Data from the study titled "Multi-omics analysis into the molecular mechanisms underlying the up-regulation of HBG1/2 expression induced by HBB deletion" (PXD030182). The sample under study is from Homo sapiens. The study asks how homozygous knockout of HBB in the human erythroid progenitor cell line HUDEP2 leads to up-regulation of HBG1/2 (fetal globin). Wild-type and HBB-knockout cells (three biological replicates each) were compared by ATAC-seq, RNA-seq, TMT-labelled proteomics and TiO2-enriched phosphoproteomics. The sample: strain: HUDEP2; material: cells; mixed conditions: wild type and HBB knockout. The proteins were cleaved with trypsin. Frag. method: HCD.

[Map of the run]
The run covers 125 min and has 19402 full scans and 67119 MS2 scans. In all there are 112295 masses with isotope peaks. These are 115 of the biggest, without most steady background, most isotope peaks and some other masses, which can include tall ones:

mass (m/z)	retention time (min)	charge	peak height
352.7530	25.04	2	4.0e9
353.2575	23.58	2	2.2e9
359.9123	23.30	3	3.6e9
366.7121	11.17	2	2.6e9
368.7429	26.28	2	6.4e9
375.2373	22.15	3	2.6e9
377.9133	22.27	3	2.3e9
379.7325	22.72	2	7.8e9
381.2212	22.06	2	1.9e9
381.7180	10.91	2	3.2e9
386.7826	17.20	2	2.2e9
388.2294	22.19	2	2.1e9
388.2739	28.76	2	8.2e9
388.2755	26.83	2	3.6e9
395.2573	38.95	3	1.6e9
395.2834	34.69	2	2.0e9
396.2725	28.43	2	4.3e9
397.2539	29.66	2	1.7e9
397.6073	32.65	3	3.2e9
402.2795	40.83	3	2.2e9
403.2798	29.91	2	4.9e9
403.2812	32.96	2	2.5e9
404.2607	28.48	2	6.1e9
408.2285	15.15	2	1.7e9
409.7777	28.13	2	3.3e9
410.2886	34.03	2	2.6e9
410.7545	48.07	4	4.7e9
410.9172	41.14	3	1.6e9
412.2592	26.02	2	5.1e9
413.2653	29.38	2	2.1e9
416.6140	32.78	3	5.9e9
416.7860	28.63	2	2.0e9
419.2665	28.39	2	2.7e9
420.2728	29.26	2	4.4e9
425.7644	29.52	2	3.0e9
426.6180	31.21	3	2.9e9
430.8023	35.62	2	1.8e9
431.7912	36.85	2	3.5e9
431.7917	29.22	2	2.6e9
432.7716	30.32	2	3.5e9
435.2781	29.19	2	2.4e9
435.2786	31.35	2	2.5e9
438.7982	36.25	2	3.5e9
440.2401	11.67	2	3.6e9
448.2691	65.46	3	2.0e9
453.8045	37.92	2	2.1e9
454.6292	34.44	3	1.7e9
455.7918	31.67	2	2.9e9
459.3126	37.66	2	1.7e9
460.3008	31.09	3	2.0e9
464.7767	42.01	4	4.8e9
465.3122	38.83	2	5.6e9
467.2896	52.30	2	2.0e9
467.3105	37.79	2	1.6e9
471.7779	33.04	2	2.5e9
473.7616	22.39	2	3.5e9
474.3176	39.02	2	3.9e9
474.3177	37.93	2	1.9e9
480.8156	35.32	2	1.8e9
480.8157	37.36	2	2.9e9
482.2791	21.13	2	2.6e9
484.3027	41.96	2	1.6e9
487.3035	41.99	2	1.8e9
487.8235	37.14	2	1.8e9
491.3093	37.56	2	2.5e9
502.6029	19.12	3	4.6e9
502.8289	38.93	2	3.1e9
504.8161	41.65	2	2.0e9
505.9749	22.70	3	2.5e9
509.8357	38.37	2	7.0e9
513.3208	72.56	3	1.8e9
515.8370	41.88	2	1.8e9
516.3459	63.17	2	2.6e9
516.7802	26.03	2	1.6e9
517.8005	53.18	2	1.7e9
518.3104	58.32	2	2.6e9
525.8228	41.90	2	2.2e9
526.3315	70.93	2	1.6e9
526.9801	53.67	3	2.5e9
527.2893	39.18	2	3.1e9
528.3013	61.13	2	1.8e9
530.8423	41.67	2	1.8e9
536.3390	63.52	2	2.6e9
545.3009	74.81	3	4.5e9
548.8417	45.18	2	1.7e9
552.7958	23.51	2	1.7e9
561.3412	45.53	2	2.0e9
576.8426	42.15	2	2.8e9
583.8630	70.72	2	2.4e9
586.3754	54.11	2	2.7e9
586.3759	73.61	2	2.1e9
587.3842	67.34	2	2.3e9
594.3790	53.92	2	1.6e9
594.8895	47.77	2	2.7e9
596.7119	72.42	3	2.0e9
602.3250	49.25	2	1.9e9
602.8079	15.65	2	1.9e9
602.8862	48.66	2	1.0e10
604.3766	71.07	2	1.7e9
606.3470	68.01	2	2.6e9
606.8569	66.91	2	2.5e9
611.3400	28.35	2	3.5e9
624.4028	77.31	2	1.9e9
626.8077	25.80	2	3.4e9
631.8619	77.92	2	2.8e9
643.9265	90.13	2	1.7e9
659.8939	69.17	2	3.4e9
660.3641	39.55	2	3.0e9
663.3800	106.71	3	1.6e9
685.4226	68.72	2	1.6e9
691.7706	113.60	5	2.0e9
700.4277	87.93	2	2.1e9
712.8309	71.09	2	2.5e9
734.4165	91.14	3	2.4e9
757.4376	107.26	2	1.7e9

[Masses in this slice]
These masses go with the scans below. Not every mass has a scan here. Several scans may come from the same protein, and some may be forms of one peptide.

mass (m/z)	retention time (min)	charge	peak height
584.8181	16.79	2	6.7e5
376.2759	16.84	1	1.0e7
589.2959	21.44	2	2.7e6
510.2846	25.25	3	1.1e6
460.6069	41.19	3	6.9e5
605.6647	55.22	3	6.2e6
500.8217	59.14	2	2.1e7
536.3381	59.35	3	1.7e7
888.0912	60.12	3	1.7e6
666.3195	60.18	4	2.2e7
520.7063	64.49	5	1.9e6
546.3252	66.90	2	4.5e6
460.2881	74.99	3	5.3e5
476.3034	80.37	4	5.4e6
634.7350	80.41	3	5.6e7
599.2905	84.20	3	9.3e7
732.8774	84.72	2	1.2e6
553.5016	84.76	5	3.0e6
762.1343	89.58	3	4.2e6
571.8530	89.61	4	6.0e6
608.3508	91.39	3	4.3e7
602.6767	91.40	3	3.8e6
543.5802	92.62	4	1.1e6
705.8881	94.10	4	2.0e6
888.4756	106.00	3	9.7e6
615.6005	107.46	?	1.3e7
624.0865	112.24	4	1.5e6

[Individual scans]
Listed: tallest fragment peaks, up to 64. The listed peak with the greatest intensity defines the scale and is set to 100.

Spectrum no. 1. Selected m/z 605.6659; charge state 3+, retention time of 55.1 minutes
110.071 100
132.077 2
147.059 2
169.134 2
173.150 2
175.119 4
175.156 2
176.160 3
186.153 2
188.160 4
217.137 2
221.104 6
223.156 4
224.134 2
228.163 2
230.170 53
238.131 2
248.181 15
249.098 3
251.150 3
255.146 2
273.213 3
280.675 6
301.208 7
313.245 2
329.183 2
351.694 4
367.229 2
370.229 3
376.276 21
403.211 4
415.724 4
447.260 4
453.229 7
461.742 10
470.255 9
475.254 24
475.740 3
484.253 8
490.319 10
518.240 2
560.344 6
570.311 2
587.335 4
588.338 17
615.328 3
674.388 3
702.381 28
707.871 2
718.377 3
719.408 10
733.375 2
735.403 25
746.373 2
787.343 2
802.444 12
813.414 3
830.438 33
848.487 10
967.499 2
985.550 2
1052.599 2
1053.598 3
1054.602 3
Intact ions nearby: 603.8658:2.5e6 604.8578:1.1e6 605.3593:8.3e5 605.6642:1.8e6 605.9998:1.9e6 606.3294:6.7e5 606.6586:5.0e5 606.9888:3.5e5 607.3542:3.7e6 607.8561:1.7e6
Top hit: [+229.1629]-AC[+71.0371]INQHLMNNK[+229.1629]
Reliability: high
Close rivals: none
From: E3 ubiquitin-protein ligase RNF123 (RNF123, Q5XPI4)
Marked peaks:
m/z 376.28: y1
m/z 490.32: y2
m/z 735.40: y4
m/z 848.49: y5
m/z 985.55: y6
m/z 301.21: b1
m/z 475.25: b2
m/z 588.34: b3
m/z 702.38: b4
m/z 830.44: b5
m/z 967.50: b6
m/z 484.25: b6++
m/z 587.34: y3-NH3
m/z 718.38: y4-NH3
m/z 813.41: b5-NH3
m/z 475.74: b6-NH3++
m/z 273.21: a1
m/z 447.26: a2
m/z 560.34: a3
m/z 674.39: a4
m/z 802.44: a5
m/z 223.16: internal HL-CO
m/z 251.15: internal HL
m/z 110.07: imm(H)
m/z 230.17: whole tag

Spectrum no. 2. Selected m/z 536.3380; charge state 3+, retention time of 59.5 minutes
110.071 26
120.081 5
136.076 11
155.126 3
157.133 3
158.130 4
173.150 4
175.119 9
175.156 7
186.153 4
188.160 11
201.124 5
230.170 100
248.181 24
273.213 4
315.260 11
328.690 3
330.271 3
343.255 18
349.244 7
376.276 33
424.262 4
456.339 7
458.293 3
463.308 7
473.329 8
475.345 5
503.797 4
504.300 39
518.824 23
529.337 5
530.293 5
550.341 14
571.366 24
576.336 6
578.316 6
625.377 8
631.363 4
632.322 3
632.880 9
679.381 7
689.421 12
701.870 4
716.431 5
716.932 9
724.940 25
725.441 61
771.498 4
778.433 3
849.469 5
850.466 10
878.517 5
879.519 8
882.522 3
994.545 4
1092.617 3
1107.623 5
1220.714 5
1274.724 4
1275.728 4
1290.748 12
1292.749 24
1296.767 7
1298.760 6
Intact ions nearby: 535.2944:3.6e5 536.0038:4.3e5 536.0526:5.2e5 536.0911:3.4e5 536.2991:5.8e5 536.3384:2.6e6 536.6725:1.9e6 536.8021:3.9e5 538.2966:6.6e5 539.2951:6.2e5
Top hit: [TMT6plex]-LLDK[TMT6plex]ESSK[TMT6plex]
Reliability: very high
Close rivals: none
From: E3 ubiquitin-protein ligase RNF123 (RNF123, Q5XPI4)
Marked peaks:
m/z 376.28: y1
m/z 463.31: y2
m/z 550.34: y3
m/z 679.38: y4
m/z 518.82: y5++
m/z 576.34: y6++
m/z 632.88: y7++
m/z 343.26: b1
m/z 456.34: b2
m/z 571.37: b3
m/z 529.34: b5++
m/z 315.26: a1
m/z 230.17: whole tag

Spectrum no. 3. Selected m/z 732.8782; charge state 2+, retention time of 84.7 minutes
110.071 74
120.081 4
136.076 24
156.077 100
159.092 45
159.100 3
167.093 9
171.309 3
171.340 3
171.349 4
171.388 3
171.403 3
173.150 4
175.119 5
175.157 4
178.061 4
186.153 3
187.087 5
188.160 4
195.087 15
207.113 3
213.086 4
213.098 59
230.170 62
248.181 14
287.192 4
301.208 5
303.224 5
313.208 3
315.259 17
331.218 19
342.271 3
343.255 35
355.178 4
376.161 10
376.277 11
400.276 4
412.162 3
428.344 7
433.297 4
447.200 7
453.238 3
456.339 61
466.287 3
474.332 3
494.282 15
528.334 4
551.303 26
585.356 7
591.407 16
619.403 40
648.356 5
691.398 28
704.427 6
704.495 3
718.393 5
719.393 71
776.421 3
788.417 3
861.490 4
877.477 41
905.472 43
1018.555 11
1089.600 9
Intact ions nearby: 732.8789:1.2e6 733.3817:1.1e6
Top hit: [TMT6plex]-TYGPAWIAYGH
Reliability: very high
Close rivals: none
From: Cell division cycle protein 16 homolog (CDC16, Q13042)
Marked peaks:
m/z 156.08: y1
m/z 213.10: y2
m/z 376.16: y3
m/z 447.20: y4
m/z 331.22: b1
m/z 494.28: b2
m/z 551.30: b3
m/z 648.36: b4
m/z 719.39: b5
m/z 905.47: b6
m/z 1018.56: b7
m/z 1089.60: b8
m/z 195.09: y2-H2O
m/z 303.22: a1
m/z 466.29: a2
m/z 691.40: a5
m/z 877.48: a6
m/z 355.18: internal PAW
m/z 110.07: imm(H)
m/z 136.08: imm(Y)
m/z 159.09: imm(W)
m/z 230.17: whole tag

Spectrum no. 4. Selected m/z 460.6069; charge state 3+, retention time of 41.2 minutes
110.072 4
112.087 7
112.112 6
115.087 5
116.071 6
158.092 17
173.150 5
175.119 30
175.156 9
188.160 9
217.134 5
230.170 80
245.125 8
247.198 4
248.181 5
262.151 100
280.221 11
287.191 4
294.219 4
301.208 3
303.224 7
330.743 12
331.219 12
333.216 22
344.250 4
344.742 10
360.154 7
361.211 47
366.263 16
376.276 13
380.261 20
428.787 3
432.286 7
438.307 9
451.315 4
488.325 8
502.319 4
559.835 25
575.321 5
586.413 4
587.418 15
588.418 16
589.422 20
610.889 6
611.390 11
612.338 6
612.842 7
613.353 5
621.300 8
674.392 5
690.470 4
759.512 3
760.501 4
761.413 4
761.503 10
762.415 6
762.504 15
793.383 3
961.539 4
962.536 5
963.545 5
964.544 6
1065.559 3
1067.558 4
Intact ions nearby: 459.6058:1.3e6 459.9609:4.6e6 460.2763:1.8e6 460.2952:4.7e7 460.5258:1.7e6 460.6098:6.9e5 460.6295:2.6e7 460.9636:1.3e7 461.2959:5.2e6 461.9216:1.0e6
Top hit: [TMT6plex]-K[TMT6plex]TAPFDSR
Reliability: very high
Close rivals: none
From: Cytochrome c oxidase subunit 6B1 (COX6B1, P14854)
Marked peaks:
m/z 175.12: y1
m/z 262.15: y2
m/z 621.30: y5
m/z 793.38: y7
m/z 294.22: b1++
m/z 344.74: b2++
m/z 759.51: b3
m/z 380.26: b3++
m/z 428.79: b4++
m/z 502.32: b5++
m/z 559.84: b6++
m/z 158.09: y1-NH3
m/z 245.13: y2-NH3
m/z 360.15: y3-NH3
m/z 112.09: imm(R-NH3)
m/z 230.17: whole tag

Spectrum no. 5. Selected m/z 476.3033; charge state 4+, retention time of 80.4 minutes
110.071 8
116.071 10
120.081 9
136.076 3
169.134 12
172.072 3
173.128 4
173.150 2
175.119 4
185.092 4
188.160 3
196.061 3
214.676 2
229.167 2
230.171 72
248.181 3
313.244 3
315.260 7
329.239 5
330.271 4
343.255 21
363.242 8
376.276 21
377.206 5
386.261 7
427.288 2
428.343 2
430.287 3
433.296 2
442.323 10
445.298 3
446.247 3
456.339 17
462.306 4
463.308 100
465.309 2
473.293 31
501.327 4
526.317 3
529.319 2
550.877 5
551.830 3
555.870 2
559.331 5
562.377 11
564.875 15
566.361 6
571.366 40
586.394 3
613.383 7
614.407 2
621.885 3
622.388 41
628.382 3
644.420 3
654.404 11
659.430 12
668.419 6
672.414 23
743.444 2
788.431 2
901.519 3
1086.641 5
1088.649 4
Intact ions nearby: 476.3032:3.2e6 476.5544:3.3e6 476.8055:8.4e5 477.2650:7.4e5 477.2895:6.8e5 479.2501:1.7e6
Top hit: [TMT6plex]-LIDTVK[TMT6plex]DPVSK[TMT6plex]
Reliability: very high
Close rivals: none
From: Casein kinase II subunit alpha' (CSNK2A2, P19784)
Marked peaks:
m/z 376.28: y1
m/z 463.31: y2
m/z 562.38: y3
m/z 659.43: y4
m/z 566.36: y6++
m/z 343.26: b1
m/z 456.34: b2
m/z 571.37: b3
m/z 672.41: b4
m/z 564.88: b6++
m/z 622.39: b7++
m/z 445.30: y2-H2O
m/z 654.40: b4-H2O
m/z 555.87: b6-H2O++
m/z 613.38: b7-H2O++
m/z 315.26: a1
m/z 428.34: a2
m/z 644.42: a4
m/z 473.29: internal K[TMT6plex]D
m/z 230.17: whole tag

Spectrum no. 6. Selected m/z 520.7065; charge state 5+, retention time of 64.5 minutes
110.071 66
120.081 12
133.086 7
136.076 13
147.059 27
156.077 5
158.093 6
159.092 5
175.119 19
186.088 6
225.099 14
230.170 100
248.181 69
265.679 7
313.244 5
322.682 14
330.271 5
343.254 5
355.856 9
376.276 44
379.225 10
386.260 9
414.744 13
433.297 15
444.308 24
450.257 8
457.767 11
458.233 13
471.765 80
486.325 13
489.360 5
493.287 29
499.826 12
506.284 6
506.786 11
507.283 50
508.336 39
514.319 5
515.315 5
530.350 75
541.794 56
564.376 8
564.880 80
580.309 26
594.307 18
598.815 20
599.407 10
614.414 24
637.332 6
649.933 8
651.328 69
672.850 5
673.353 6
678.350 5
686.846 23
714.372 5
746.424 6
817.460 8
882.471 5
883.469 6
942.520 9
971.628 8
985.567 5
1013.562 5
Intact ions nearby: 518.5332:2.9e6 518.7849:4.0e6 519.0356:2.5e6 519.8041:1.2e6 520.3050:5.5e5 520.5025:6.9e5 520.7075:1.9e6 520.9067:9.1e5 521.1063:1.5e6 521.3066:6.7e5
Top hit: [+229.1629]-REEIANAC[+71.0371]NAVIQK[+229.1629]PGK[+229.1629]
Reliability: high
Close rivals: none
From: Homeobox-containing protein 1 (HMBOX1, Q6NT76)
Marked peaks:
m/z 376.28: y1
m/z 433.30: y2
m/z 530.35: y3
m/z 265.68: y3++
m/z 444.31: y4++
m/z 508.34: y5++
m/z 564.88: y6++
m/z 614.41: y7++
m/z 649.93: y8++
m/z 515.32: b2
m/z 322.68: b3++
m/z 379.23: b4++
m/z 414.74: b5++
m/z 942.52: b6
m/z 471.77: b6++
m/z 1013.56: b7
m/z 507.28: b7++
m/z 594.31: b8++
m/z 651.33: b9++
m/z 686.85: b10++
m/z 499.83: y5-NH3++
m/z 985.57: a7
m/z 158.09: internal AN-CO
m/z 186.09: internal AN
m/z 486.33: internal QK[+229.1629]
m/z 599.41: internal IQK[+229.1629]
m/z 230.17: whole tag

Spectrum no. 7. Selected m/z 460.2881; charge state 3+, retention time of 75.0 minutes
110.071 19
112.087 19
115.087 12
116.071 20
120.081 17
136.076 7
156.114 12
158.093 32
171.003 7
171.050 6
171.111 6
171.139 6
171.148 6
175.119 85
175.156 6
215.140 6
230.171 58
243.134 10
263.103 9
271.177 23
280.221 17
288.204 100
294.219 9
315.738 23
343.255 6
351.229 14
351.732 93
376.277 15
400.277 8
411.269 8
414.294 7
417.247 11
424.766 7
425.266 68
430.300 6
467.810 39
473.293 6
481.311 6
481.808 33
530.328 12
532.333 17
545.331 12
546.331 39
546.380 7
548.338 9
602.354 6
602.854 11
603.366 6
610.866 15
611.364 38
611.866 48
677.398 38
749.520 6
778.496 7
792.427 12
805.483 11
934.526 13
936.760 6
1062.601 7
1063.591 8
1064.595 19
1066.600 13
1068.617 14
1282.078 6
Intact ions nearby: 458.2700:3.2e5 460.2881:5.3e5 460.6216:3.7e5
Top hit: [TMT6plex]-K[TMT6plex]DFLELR
Reliability: very high
Close rivals: none
From: Protein FAM50B (FAM50B, Q9Y247) (or a close relative)
Marked peaks:
m/z 175.12: y1
m/z 288.20: y2
m/z 417.25: y3
m/z 530.33: y4
m/z 677.40: y5
m/z 792.43: y6
m/z 294.22: b1++
m/z 351.73: b2++
m/z 425.27: b3++
m/z 481.81: b4++
m/z 546.33: b5++
m/z 158.09: y1-NH3
m/z 271.18: y2-NH3
m/z 473.29: b4-NH3++
m/z 215.14: internal LE-CO
m/z 243.13: internal LE
m/z 263.10: internal DF
m/z 112.09: imm(R-NH3)
m/z 120.08: imm(F)
m/z 230.17: whole tag

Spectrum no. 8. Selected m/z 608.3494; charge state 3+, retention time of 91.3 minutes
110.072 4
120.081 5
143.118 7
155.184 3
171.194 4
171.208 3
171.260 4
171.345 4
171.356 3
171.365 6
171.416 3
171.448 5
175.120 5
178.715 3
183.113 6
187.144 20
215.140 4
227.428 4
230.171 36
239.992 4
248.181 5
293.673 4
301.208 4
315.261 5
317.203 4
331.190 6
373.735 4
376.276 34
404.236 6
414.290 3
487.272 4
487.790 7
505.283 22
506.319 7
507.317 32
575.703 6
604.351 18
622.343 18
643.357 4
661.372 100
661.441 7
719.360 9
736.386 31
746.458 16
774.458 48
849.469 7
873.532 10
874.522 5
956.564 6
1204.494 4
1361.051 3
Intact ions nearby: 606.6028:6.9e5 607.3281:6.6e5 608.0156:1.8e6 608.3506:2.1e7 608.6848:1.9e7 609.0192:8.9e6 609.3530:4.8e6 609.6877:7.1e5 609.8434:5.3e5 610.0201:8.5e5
Top hit: [TMT6plex]-SSTVGLVTLNDMK[TMT6plex]
Reliability: very high
Close rivals: none
From: Protein FAM50B (FAM50B, Q9Y247) (or a close relative)
Marked peaks:
m/z 376.28: y1
m/z 507.32: y2
m/z 622.34: y3
m/z 736.39: y4
m/z 849.47: y5
m/z 317.20: b1
m/z 404.24: b2
m/z 505.28: b3
m/z 604.35: b4
m/z 661.37: b5
m/z 774.46: b6
m/z 873.53: b7
m/z 719.36: y4-NH3
m/z 487.27: b3-H2O
m/z 643.36: b5-H2O
m/z 956.56: b8-H2O
m/z 746.46: a6
m/z 187.14: internal TL-CO
m/z 215.14: internal TL
m/z 230.17: whole tag

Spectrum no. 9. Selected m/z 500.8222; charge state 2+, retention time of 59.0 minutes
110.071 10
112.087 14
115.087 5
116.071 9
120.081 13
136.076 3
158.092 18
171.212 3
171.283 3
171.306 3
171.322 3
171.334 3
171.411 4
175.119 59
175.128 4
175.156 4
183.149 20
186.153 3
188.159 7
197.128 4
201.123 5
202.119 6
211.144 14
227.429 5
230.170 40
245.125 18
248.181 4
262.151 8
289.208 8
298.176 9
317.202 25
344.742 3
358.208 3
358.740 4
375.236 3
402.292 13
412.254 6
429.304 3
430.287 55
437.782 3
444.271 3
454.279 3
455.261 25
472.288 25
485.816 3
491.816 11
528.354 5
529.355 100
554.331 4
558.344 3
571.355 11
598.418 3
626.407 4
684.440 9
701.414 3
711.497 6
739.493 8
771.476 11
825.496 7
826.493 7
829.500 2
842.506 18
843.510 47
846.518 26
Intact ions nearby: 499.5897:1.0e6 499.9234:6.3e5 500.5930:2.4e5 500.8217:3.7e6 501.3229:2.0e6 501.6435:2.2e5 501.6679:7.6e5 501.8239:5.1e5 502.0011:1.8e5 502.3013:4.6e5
Top hit: [TMT6plex]-SIVPISR
Reliability: very high
Close rivals: none
From: Protein XRP2 (RP2, O75695)
Marked peaks:
m/z 175.12: y1
m/z 262.15: y2
m/z 375.24: y3
m/z 472.29: y4
m/z 571.36: y5
m/z 684.44: y6
m/z 317.20: b1
m/z 430.29: b2
m/z 529.36: b3
m/z 626.41: b4
m/z 739.49: b5
m/z 158.09: y1-NH3
m/z 245.13: y2-NH3
m/z 358.21: y3-NH3
m/z 454.28: y4-H2O
m/z 455.26: y4-NH3
m/z 554.33: y5-NH3
m/z 289.21: a1
m/z 402.29: a2
m/z 711.50: a5
m/z 491.82: prec-H2O++
m/z 183.15: internal PI-CO
m/z 197.13: internal VP
m/z 201.12: internal IS
m/z 211.14: internal PI
m/z 298.18: internal PIS
m/z 112.09: imm(R-NH3)
m/z 230.17: whole tag

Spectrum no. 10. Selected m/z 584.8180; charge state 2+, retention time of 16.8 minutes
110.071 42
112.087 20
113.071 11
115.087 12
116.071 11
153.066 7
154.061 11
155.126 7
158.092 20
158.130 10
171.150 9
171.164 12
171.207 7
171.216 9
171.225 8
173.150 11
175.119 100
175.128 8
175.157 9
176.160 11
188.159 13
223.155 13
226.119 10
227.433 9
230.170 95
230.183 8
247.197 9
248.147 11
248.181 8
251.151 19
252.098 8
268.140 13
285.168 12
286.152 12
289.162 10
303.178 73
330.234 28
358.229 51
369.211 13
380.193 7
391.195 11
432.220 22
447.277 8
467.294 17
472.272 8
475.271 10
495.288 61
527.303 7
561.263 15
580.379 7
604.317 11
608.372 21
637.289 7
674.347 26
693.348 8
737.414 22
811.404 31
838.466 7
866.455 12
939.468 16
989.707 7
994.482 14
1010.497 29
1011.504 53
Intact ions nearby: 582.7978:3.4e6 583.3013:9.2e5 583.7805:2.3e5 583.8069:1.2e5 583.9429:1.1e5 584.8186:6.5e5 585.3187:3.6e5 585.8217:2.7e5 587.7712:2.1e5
Top hit: [TMT6plex]-QHLEEQR
Reliability: very high
Close rivals: none
From: Protein FAM50B (FAM50B, Q9Y247)
Marked peaks:
m/z 175.12: y1
m/z 303.18: y2
m/z 432.22: y3
m/z 561.26: y4
m/z 674.35: y5
m/z 811.40: y6
m/z 358.23: b1
m/z 495.29: b2
m/z 608.37: b3
m/z 737.41: b4
m/z 369.21: b4++
m/z 866.46: b5
m/z 158.09: y1-NH3
m/z 285.17: y2-H2O
m/z 286.15: y2-NH3
m/z 330.23: a1
m/z 467.29: a2
m/z 580.38: a3
m/z 838.47: a5
m/z 223.16: internal HL-CO
m/z 251.15: internal HL
m/z 380.19: internal HLE
m/z 110.07: imm(H)
m/z 112.09: imm(R-NH3)
m/z 230.17: whole tag

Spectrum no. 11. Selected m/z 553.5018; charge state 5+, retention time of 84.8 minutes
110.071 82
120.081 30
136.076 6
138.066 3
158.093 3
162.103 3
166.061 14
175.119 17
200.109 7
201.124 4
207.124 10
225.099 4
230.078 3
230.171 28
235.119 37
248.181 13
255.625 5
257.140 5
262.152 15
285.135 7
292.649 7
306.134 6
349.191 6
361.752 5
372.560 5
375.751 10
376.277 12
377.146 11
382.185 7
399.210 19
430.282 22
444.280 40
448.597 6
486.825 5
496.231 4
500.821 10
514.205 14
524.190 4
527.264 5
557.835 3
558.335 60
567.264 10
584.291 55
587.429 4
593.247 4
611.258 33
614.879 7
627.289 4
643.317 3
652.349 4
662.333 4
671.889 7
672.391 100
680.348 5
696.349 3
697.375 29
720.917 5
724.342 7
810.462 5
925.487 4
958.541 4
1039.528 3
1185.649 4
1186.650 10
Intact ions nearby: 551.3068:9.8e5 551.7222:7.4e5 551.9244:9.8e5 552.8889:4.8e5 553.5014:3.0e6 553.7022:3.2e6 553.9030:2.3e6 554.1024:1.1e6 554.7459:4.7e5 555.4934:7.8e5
Top hit: [TMT6plex]-K[TMT6plex]YHIDLDPHFNDILGQHSR
Reliability: very high
Close rivals: none
From: Casein kinase II subunit alpha' (CSNK2A2, P19784)
Marked peaks:
m/z 175.12: y1
m/z 262.15: y2
m/z 399.21: y3
m/z 200.11: y3++
m/z 527.26: y4
m/z 584.29: y5
m/z 292.65: y5++
m/z 697.38: y6
m/z 349.19: y6++
m/z 810.46: y7
m/z 925.49: y8
m/z 1039.53: y9
m/z 662.33: y11++
m/z 587.43: b1
m/z 375.75: b2++
m/z 444.28: b3++
m/z 500.82: b4++
m/z 558.34: b5++
m/z 372.56: b5+++
m/z 614.88: b6++
m/z 672.39: b7++
m/z 448.60: b7+++
m/z 720.92: b8++
m/z 158.09: y1-NH3
m/z 382.19: y3-NH3
m/z 255.63: y4-NH3++
m/z 567.26: y5-NH3
m/z 680.35: y6-NH3
m/z 207.12: internal PH-CO
m/z 225.10: internal HS
m/z 230.08: internal ND
m/z 235.12: internal PH
m/z 257.14: internal HF-CO
m/z 285.14: internal HF
m/z 377.15: internal FND
m/z 496.23: internal PHFN
m/z 514.21: internal HFND
m/z 611.26: internal PHFND
m/z 724.34: internal PHFNDI
m/z 110.07: imm(H)
m/z 120.08: imm(F)
m/z 136.08: imm(Y)
m/z 230.17: whole tag

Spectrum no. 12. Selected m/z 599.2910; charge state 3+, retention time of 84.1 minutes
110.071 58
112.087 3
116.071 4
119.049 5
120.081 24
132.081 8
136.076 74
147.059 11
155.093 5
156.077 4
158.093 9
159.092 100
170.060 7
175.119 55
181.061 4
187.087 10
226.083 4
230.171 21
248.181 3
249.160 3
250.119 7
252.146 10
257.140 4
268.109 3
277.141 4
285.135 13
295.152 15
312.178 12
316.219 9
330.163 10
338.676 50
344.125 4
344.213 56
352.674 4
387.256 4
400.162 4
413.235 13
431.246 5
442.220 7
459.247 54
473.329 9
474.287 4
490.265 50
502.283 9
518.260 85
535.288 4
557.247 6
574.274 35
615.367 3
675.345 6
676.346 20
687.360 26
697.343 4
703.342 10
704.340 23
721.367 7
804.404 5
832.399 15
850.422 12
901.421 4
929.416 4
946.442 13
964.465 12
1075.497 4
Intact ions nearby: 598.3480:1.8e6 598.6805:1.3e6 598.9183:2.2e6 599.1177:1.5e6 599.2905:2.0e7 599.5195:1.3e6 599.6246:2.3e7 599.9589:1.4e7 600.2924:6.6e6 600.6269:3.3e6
Top hit: [+229.1629]-NC[+71.0371]WQNYLDFHR
Reliability: high
Close rivals: none
From: Cytochrome c oxidase subunit 6B1 (COX6B1, P14854)
Marked peaks:
m/z 175.12: y1
m/z 312.18: y2
m/z 459.25: y3
m/z 574.27: y4
m/z 687.36: y5
m/z 850.42: y6
m/z 964.47: y7
m/z 344.21: b1
m/z 518.26: b2
m/z 704.34: b3
m/z 832.40: b4
m/z 946.44: b5
m/z 158.09: y1-NH3
m/z 295.15: y2-NH3
m/z 442.22: y3-NH3
m/z 557.25: y4-NH3
m/z 1075.50: y8-NH3
m/z 929.42: b5-NH3
m/z 316.22: a1
m/z 490.27: a2
m/z 676.35: a3
m/z 804.40: a4
m/z 257.14: internal FH-CO
m/z 285.14: internal FH
m/z 400.16: internal DFH
m/z 110.07: imm(H)
m/z 112.09: imm(R-NH3)
m/z 120.08: imm(F)
m/z 136.08: imm(Y)
m/z 159.09: imm(W)
m/z 230.17: whole tag

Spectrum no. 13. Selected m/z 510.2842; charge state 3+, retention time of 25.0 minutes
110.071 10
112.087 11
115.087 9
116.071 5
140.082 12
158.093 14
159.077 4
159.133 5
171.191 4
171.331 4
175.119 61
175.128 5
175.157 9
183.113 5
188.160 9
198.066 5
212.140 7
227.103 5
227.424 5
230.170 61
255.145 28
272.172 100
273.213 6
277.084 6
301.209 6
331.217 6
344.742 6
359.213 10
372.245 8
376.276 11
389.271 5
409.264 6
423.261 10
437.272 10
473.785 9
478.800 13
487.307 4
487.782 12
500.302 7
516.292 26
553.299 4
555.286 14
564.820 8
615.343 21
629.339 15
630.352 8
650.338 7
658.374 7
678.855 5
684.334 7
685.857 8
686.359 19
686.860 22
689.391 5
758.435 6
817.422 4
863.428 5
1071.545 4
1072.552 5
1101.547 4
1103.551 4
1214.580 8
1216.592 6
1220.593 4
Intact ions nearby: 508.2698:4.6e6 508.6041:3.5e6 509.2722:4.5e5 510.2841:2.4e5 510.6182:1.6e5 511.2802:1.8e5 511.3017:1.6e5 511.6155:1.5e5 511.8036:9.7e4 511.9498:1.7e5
Top hit: [TMT6plex]-EK[TMT6plex]EEGPEPR
Reliability: very high
Close rivals: none
From: Synaptotagmin-like protein 1 (SYTL1, Q8IYJ3)
Marked peaks:
m/z 175.12: y1
m/z 272.17: y2
m/z 555.29: y5
m/z 684.33: y6
m/z 359.21: b1
m/z 423.26: b3++
m/z 487.78: b4++
m/z 516.29: b5++
m/z 564.82: b6++
m/z 629.34: b7++
m/z 158.09: y1-NH3
m/z 255.15: y2-NH3
m/z 331.22: a1
m/z 227.10: internal PE
m/z 487.31: internal K[TMT6plex]E
m/z 112.09: imm(R-NH3)
m/z 230.17: whole tag

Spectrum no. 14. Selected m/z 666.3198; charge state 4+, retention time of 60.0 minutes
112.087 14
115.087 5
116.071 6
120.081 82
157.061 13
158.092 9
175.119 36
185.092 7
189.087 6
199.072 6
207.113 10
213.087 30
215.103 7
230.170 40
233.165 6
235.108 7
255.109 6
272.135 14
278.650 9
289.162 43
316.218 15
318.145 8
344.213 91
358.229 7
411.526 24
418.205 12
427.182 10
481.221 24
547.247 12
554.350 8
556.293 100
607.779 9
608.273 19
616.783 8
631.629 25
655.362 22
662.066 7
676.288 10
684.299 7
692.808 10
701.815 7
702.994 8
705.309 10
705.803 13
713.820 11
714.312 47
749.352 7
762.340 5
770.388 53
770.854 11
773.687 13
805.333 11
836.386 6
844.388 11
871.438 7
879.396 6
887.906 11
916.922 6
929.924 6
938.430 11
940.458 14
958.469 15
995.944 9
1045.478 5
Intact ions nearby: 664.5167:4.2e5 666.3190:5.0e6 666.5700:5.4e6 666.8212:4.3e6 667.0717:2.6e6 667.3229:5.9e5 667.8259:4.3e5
Top hit: [TMT6plex]-NPDVDTSFLPDRDREEEENR
Reliability: very high
Close rivals: none
From: Protein FAM50B (FAM50B, Q9Y247) (or a close relative)
Marked peaks:
m/z 175.12: y1
m/z 289.16: y2
m/z 418.21: y3
m/z 547.25: y4
m/z 676.29: y5
m/z 805.33: y6
m/z 481.22: y7++
m/z 616.78: y9++
m/z 411.53: y9+++
m/z 631.63: y15+++
m/z 702.99: y17+++
m/z 773.69: y19+++
m/z 344.21: b1
m/z 556.29: b3
m/z 655.36: b4
m/z 770.39: b5
m/z 871.44: b6
m/z 958.47: b7
m/z 158.09: y1-NH3
m/z 272.14: y2-NH3
m/z 607.78: y9-H2O++
m/z 608.27: y9-NH3++
m/z 713.82: y11-H2O++
m/z 714.31: y11-NH3++
m/z 770.85: y12-NH3++
m/z 844.39: y13-NH3++
m/z 887.91: y14-NH3++
m/z 938.43: y15-NH3++
m/z 995.94: y16-NH3++
m/z 1045.48: y17-NH3++
m/z 940.46: b7-H2O
m/z 316.22: a1
m/z 662.07: prec-NH3++++
m/z 185.09: internal PD-CO
m/z 189.09: internal TS
m/z 207.11: internal SF-CO
m/z 213.09: internal PD
m/z 215.10: internal DV
m/z 235.11: internal SF
m/z 427.18: internal PDVD
m/z 112.09: imm(R-NH3)
m/z 120.08: imm(F)
m/z 230.17: whole tag

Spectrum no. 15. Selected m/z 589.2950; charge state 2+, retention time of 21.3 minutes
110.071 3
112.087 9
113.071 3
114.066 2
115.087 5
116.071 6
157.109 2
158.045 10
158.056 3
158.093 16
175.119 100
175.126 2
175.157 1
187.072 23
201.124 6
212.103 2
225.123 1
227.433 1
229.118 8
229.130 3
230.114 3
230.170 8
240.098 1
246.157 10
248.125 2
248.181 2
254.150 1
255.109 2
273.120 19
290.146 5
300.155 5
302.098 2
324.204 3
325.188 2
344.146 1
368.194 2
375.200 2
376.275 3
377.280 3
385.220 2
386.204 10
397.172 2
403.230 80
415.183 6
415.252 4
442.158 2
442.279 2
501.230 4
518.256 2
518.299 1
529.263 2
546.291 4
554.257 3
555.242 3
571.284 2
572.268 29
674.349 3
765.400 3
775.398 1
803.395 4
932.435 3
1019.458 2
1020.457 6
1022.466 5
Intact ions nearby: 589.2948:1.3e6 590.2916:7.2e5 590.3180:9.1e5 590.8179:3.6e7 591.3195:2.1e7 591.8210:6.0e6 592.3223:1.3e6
Top hit: [TMT6plex]-GQMQEEAR
Reliability: very high
Close rivals: none
From: MLX-interacting protein (MLXIP, Q9HAP2)
Marked peaks:
m/z 175.12: y1
m/z 246.16: y2
m/z 375.20: y3
m/z 415.25: b2
m/z 546.29: b3
m/z 674.35: b4
m/z 803.40: b5
m/z 932.44: b6
m/z 157.11: y1-H2O
m/z 158.09: y1-NH3
m/z 229.13: y2-NH3
m/z 529.26: b3-NH3
m/z 518.30: a3
m/z 775.40: a5
m/z 112.09: imm(R-NH3)
m/z 230.17: whole tag

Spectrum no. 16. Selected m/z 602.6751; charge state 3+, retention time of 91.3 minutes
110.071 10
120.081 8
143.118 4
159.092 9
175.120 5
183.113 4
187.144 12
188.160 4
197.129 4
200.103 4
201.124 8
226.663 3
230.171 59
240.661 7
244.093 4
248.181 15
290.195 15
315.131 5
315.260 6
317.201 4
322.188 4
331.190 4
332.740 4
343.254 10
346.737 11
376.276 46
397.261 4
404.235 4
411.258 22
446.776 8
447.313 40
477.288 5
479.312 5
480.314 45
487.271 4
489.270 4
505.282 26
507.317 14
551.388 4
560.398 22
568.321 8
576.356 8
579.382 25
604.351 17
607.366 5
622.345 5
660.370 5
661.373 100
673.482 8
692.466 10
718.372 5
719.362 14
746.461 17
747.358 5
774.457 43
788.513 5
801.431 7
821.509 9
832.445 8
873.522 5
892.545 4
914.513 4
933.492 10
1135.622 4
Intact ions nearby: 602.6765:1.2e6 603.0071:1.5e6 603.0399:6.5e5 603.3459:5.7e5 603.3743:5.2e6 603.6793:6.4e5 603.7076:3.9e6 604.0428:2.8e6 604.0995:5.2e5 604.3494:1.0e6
Against scan 8, this peptide measures about 17.02 Da lighter. The peaks in common include that scan's b3, b4, b5, b6, b7, y1, y2 and y3. Moved by the same mass: that scan's y4 to 719.36, y5 to 832.45.
Top hit: [TMT6plex]-SSTVGLVTLN[Ammonia-loss]DMK[TMT6plex]
Reliability: moderate
Close rivals: none
From: Protein FAM50B (FAM50B, Q9Y247) (or a close relative), if the peptide is right
Marked peaks:
m/z 376.28: y1
m/z 507.32: y2
m/z 622.35: y3
m/z 719.36: y4
m/z 832.45: y5
m/z 933.49: y6
m/z 317.20: b1
m/z 404.24: b2
m/z 505.28: b3
m/z 604.35: b4
m/z 661.37: b5
m/z 774.46: b6
m/z 873.52: b7
m/z 487.27: b3-H2O
m/z 477.29: a3
m/z 576.36: a4
m/z 746.46: a6
m/z 230.17: whole tag

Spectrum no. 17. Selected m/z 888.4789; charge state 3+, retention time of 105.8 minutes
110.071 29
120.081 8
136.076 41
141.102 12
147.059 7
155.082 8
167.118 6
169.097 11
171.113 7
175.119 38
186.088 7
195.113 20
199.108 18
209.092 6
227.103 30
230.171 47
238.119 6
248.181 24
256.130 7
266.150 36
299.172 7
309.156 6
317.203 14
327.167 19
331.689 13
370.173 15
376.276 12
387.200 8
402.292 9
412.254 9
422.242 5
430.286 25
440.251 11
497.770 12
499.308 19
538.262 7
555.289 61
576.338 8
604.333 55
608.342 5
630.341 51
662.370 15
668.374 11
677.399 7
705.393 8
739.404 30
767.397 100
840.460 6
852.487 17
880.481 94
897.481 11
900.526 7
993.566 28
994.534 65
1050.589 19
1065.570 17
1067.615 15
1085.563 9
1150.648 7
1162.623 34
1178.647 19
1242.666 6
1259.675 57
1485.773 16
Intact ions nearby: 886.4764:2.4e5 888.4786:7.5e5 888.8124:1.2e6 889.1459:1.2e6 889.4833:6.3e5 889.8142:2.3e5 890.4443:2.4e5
Top hit: [+229.1629]-SIC[+71.0371]YLLGQPEPPAPGTALPAPDR
Reliability: high
Close rivals: none
From: E3 ubiquitin-protein ligase RNF123 (RNF123, Q5XPI4)
Marked peaks:
m/z 175.12: y1
m/z 387.20: y3
m/z 555.29: y5
m/z 668.37: y6
m/z 739.40: y7
m/z 840.46: y8
m/z 897.48: y9
m/z 994.53: y10
m/z 497.77: y10++
m/z 1065.57: y11
m/z 1162.62: y12
m/z 1259.68: y13
m/z 630.34: y13++
m/z 1485.77: y15
m/z 317.20: b1
m/z 430.29: b2
m/z 604.33: b3
m/z 767.40: b4
m/z 880.48: b5
m/z 993.57: b6
m/z 1050.59: b7
m/z 1178.65: b8
m/z 370.17: y3-NH3
m/z 538.26: y5-NH3
m/z 402.29: a2
m/z 576.34: a3
m/z 852.49: a5
m/z 1150.65: a8
m/z 141.10: internal PA-CO
m/z 155.08: internal PG
m/z 167.12: internal PP-CO
m/z 169.10: internal PA
m/z 171.11: internal LG
m/z 186.09: internal GQ
m/z 195.11: internal PP
m/z 199.11: internal PE-CO
m/z 209.09: internal PE-H2O
m/z 227.10: internal PE
m/z 238.12: internal PGT-H2O
m/z 256.13: internal PGT
m/z 266.15: internal PPA
m/z 299.17: internal LGQ
m/z 327.17: internal APGT
m/z 412.25: internal LLGQ
m/z 440.25: internal PGTAL
m/z 136.08: imm(Y)
m/z 230.17: whole tag

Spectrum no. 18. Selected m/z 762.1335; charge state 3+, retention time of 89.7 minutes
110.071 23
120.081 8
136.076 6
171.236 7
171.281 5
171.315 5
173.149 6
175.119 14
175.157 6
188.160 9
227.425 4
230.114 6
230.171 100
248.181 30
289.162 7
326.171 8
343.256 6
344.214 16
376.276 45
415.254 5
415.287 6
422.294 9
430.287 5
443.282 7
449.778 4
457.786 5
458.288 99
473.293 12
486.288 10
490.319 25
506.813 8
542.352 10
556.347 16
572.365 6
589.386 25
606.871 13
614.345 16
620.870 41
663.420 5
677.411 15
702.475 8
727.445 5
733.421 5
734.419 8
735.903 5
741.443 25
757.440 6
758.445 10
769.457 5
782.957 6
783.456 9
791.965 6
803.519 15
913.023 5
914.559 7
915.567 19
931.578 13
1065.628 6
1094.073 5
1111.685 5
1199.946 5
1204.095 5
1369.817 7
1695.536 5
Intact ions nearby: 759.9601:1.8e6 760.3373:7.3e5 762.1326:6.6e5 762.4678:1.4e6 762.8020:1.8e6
Top hit: [TMT6plex]-NVK[TMT6plex]DPVEIQTLVNK[TMT6plex]
Reliability: very high
Close rivals: none
From: LYR motif-containing protein 4 (LYRM4, Q9HD34)
Marked peaks:
m/z 376.28: y1
m/z 490.32: y2
m/z 589.39: y3
m/z 702.48: y4
m/z 803.52: y5
m/z 931.58: y6
m/z 1369.82: y10
m/z 344.21: b1
m/z 443.28: b2
m/z 915.57: b4
m/z 458.29: b4++
m/z 506.81: b5++
m/z 1111.69: b6
m/z 556.35: b6++
m/z 620.87: b7++
m/z 677.41: b8++
m/z 741.44: b9++
m/z 791.97: b10++
m/z 473.29: y2-NH3
m/z 572.37: y3-NH3
m/z 914.56: y6-NH3
m/z 734.42: y11-NH3++
m/z 449.78: b4-NH3++
m/z 782.96: b10-H2O++
m/z 783.46: b10-NH3++
m/z 415.29: a2
m/z 230.11: internal QT
m/z 326.17: internal PVE
m/z 230.17: whole tag

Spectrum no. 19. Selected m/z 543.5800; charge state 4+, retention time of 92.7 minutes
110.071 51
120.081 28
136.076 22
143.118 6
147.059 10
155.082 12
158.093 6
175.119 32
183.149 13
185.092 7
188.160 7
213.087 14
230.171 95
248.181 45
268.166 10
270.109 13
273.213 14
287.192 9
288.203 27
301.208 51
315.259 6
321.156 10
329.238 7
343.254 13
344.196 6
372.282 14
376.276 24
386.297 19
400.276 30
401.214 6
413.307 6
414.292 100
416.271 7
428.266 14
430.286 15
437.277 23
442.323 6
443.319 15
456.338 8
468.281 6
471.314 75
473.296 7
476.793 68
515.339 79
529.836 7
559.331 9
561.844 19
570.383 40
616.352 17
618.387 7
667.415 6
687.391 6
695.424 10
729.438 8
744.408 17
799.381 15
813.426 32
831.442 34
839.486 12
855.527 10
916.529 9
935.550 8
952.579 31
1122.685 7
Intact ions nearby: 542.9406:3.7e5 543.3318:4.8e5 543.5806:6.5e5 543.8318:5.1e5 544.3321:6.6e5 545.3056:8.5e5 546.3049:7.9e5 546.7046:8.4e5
Top hit: [TMT6plex]-GLAVPDGPLGLPPK[TMT6plex]PER
Reliability: very high
Close rivals: none
From: Isoform 2 of NHS-like protein 3 (NHSL3, Q9P206-2) (or a close relative)
Marked peaks:
m/z 175.12: y1
m/z 401.21: y3
m/z 855.53: y5
m/z 428.27: y5++
m/z 952.58: y6
m/z 476.79: y6++
m/z 1122.69: y8
m/z 561.84: y8++
m/z 618.39: y9++
m/z 695.42: y11++
m/z 287.19: b1
m/z 400.28: b2
m/z 471.31: b3
m/z 570.38: b4
m/z 839.49: b7
m/z 158.09: y1-NH3
m/z 935.55: y6-NH3
m/z 468.28: y6-NH3++
m/z 372.28: a2
m/z 443.32: a3
m/z 268.17: internal AVP
m/z 270.11: internal PDG
m/z 230.17: whole tag

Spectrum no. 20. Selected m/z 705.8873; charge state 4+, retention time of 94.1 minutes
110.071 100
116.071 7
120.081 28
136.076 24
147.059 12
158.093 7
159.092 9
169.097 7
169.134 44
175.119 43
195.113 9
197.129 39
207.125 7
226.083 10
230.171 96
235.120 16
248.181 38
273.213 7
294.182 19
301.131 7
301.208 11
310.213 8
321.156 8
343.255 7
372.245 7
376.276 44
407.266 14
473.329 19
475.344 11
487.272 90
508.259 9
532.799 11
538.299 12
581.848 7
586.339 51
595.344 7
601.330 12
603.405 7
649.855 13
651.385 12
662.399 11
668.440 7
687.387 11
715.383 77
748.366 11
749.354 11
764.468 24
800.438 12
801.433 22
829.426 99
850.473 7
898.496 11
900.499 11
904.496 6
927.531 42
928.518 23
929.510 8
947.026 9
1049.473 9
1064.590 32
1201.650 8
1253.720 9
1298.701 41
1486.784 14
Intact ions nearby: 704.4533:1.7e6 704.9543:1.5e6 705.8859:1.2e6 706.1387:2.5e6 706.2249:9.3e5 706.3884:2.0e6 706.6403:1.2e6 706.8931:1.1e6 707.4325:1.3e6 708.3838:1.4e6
Top hit: [TMT6plex]-AADVENVPPVISTPHHYLISIYR
Reliability: very high
Close rivals: none
From: AP-3 complex subunit mu-1 (AP3M1, Q9Y2T2)
Marked peaks:
m/z 175.12: y1
m/z 538.30: y4
m/z 651.39: y5
m/z 764.47: y6
m/z 927.53: y7
m/z 1064.59: y8
m/z 532.80: y8++
m/z 1201.65: y9
m/z 601.33: y9++
m/z 1298.70: y10
m/z 649.86: y10++
m/z 1486.78: y12
m/z 800.44: y13++
m/z 898.50: y15++
m/z 947.03: y16++
m/z 301.21: b1
m/z 372.25: b2
m/z 487.27: b3
m/z 586.34: b4
m/z 715.38: b5
m/z 829.43: b6
m/z 158.09: y1-NH3
m/z 321.16: y2-NH3
m/z 273.21: a1
m/z 687.39: a5
m/z 801.43: a6
m/z 169.13: internal VP-CO
m/z 195.11: internal PP
m/z 197.13: internal VP
m/z 207.13: internal PH-CO
m/z 235.12: internal PH
m/z 294.18: internal VPP
m/z 301.13: internal HY
m/z 310.21: internal PVI
m/z 407.27: internal PPVI
m/z 595.34: internal PPVIST
m/z 110.07: imm(H)
m/z 136.08: imm(Y)
m/z 230.17: whole tag

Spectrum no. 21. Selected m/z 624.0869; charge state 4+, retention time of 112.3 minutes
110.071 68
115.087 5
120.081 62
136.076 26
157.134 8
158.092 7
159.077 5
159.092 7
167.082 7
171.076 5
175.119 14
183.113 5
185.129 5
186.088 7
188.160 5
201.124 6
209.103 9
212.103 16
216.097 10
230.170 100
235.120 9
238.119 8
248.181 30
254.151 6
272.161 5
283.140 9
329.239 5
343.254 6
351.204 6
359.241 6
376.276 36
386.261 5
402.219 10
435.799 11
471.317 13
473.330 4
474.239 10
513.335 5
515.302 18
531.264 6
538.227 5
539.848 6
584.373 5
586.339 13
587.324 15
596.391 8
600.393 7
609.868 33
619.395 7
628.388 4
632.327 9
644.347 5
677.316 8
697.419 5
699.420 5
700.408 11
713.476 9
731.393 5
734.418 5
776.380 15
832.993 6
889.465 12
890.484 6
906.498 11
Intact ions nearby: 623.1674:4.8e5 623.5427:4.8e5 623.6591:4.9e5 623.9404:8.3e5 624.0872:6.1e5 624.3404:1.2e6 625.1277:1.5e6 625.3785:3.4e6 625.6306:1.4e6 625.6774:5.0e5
Top hit: [TMT6plex]-EDLILPHYHTFYDFIIAR picked at isotope +1
Reliability: moderate
Close rivals: none
From: Protein FAM50B (FAM50B, Q9Y247), if the peptide is right
Marked peaks:
m/z 175.12: y1
m/z 359.24: y3
m/z 619.40: y5
m/z 734.42: y6
m/z 474.24: b2
m/z 587.32: b3
m/z 700.41: b4
m/z 158.09: y1-NH3
m/z 515.30: b7-H2O++
m/z 110.07: imm(H)
m/z 120.08: imm(F)
m/z 136.08: imm(Y)
m/z 230.17: whole tag

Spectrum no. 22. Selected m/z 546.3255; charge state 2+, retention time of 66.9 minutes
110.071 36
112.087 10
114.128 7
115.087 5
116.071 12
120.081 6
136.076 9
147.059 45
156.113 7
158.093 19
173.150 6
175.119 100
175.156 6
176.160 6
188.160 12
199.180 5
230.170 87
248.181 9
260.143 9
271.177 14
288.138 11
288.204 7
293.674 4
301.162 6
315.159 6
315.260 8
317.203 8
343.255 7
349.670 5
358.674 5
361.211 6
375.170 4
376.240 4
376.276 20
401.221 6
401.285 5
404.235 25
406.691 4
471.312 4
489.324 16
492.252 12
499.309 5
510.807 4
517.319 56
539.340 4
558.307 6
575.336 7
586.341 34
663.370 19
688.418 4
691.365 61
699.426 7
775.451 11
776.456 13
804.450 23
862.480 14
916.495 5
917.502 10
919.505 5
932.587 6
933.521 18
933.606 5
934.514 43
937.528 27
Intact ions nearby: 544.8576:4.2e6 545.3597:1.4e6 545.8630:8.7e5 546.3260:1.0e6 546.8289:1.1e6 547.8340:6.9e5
Top hit: [+229.1629]-SSIC[+71.0371]LLR
Reliability: high
Close rivals: none
From: Cell division cycle protein 16 homolog (CDC16, Q13042) (or a close relative)
Marked peaks:
m/z 175.12: y1
m/z 288.20: y2
m/z 401.29: y3
m/z 575.34: y4
m/z 688.42: y5
m/z 775.45: y6
m/z 317.20: b1
m/z 404.24: b2
m/z 517.32: b3
m/z 691.37: b4
m/z 804.45: b5
m/z 158.09: y1-NH3
m/z 271.18: y2-NH3
m/z 558.31: y4-NH3
m/z 499.31: b3-H2O
m/z 376.24: a2
m/z 489.32: a3
m/z 663.37: a4
m/z 776.46: a5
m/z 375.17: internal SIC[+71.0371]
m/z 401.22: internal IC[+71.0371]L
m/z 112.09: imm(R-NH3)
m/z 230.17: whole tag

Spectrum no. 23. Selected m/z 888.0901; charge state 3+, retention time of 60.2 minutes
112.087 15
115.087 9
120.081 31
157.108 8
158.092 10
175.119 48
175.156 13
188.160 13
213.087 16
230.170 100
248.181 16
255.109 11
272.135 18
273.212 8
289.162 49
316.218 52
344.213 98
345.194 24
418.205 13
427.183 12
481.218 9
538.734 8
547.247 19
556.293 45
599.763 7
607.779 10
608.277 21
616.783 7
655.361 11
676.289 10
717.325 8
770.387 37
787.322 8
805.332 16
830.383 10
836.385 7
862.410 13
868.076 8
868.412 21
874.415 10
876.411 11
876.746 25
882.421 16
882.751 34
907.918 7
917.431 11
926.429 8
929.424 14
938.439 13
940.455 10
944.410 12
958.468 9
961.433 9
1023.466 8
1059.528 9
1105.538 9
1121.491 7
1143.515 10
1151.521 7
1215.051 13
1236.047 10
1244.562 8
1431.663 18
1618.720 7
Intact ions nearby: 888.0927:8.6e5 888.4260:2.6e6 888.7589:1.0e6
The same neutral mass as scan 14, in a different charge state and at about the same time. Recurring here: scan 14's y1, y2, y3, y4, y5, y6, y7++ and y9++.
Top hit: [TMT6plex]-NPDVDTSFLPDRDREEEENR
Reliability: very high
Close rivals: none
From: Protein FAM50B (FAM50B, Q9Y247) (or a close relative)
Marked peaks:
m/z 175.12: y1
m/z 289.16: y2
m/z 418.21: y3
m/z 547.25: y4
m/z 676.29: y5
m/z 805.33: y6
m/z 961.43: y7
m/z 481.22: y7++
m/z 538.73: y8++
m/z 616.78: y9++
m/z 344.21: b1
m/z 556.29: b3
m/z 655.36: b4
m/z 770.39: b5
m/z 958.47: b7
m/z 1105.54: b8
m/z 157.11: y1-H2O
m/z 158.09: y1-NH3
m/z 272.14: y2-NH3
m/z 787.32: y6-H2O
m/z 944.41: y7-NH3
m/z 607.78: y9-H2O++
m/z 608.28: y9-NH3++
m/z 1151.52: y19-NH3++
m/z 940.46: b7-H2O
m/z 316.22: a1
m/z 882.42: prec-NH3+++
m/z 213.09: internal PD
m/z 427.18: internal PDVD
m/z 112.09: imm(R-NH3)
m/z 120.08: imm(F)
m/z 230.17: whole tag
m/z 882.75: prec-NH3+++ isotope

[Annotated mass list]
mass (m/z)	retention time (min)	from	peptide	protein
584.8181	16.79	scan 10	[TMT6plex]-QHLEEQR	FAM50B
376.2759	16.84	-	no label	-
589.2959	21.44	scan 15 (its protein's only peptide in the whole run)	[TMT6plex]-GQMQEEAR	MLXIP (rests on one peptide)
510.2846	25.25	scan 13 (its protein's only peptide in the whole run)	[TMT6plex]-EK[TMT6plex]EEGPEPR	SYTL1 (rests on one peptide)
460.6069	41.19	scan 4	[TMT6plex]-K[TMT6plex]TAPFDSR	COX6B1
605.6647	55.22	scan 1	[+229.1629]-AC[+71.0371]INQHLMNNK[+229.1629]	RNF123
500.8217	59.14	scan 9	[TMT6plex]-SIVPISR	RP2
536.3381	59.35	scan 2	[TMT6plex]-LLDK[TMT6plex]ESSK[TMT6plex]	RNF123
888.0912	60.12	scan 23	[TMT6plex]-NPDVDTSFLPDRDREEEENR	FAM50B (or a close relative)
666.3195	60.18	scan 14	[TMT6plex]-NPDVDTSFLPDRDREEEENR	FAM50B (or a close relative)
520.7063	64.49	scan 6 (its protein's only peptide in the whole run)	[+229.1629]-REEIANAC[+71.0371]NAVIQK[+229.1629]PGK[+229.1629]	HMBOX1 (rests on one peptide)
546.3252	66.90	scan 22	[+229.1629]-SSIC[+71.0371]LLR	CDC16 (or a close relative)
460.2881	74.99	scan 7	[TMT6plex]-K[TMT6plex]DFLELR	FAM50B (or a close relative)
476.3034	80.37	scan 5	[TMT6plex]-LIDTVK[TMT6plex]DPVSK[TMT6plex]	CSNK2A2
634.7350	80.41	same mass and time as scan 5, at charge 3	[TMT6plex]-LIDTVK[TMT6plex]DPVSK[TMT6plex]	CSNK2A2
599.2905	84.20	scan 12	[+229.1629]-NC[+71.0371]WQNYLDFHR	COX6B1
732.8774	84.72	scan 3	[TMT6plex]-TYGPAWIAYGH	CDC16
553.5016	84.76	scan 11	[TMT6plex]-K[TMT6plex]YHIDLDPHFNDILGQHSR	CSNK2A2
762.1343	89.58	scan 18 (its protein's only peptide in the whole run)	[TMT6plex]-NVK[TMT6plex]DPVEIQTLVNK[TMT6plex]	LYRM4 (rests on one peptide)
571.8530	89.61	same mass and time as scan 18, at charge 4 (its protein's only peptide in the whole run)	[TMT6plex]-NVK[TMT6plex]DPVEIQTLVNK[TMT6plex]	LYRM4 (rests on one peptide)
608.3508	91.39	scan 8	[TMT6plex]-SSTVGLVTLNDMK[TMT6plex]	FAM50B (or a close relative)
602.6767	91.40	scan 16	[TMT6plex]-SSTVGLVTLN[Ammonia-loss]DMK[TMT6plex] (uncertain)	FAM50B (or a close relative), if the peptide is right
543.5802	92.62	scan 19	[TMT6plex]-GLAVPDGPLGLPPK[TMT6plex]PER	NHSL3 (or a close relative)
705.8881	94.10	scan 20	[TMT6plex]-AADVENVPPVISTPHHYLISIYR	AP3M1
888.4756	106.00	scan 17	[+229.1629]-SIC[+71.0371]YLLGQPEPPAPGTALPAPDR	RNF123
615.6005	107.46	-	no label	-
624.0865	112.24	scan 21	[TMT6plex]-EDLILPHYHTFYDFIIAR picked at isotope +1 (uncertain)	FAM50B, if the peptide is right

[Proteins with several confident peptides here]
- Scans 1, 2 and 17: 3 peptides of E3 ubiquitin-protein ligase RNF123 (RNF123, Q5XPI4). These scans cover residues 297-304, 1185-1207 and 1276-1286 of its 1314 residues.
- Scans 3 and 22: 2 peptides of Cell division cycle protein 16 homolog (CDC16, Q13042). These scans cover residues 130-136 and 332-342 of its 620 residues. 1 of the peptides could also come from a close relative.
- Scans 4 and 12: 2 peptides of Cytochrome c oxidase subunit 6B1 (COX6B1, P14854). These scans cover residues 13-20 and 29-39 of its 86 residues.
- Scans 5 and 11: 2 peptides of Casein kinase II subunit alpha' (CSNK2A2, P19784). These scans cover residues 98-108 and 261-279 of its 350 residues.
- Scans 7, 8, 10, 14 and 23: 4 peptides of Protein FAM50B (FAM50B, Q9Y247). These scans cover residues 62-74, 92-98, 145-164 and 222-228 of its 325 residues. 3 of the peptides could also come from a close relative. Scans 16 and 21 may belong here too.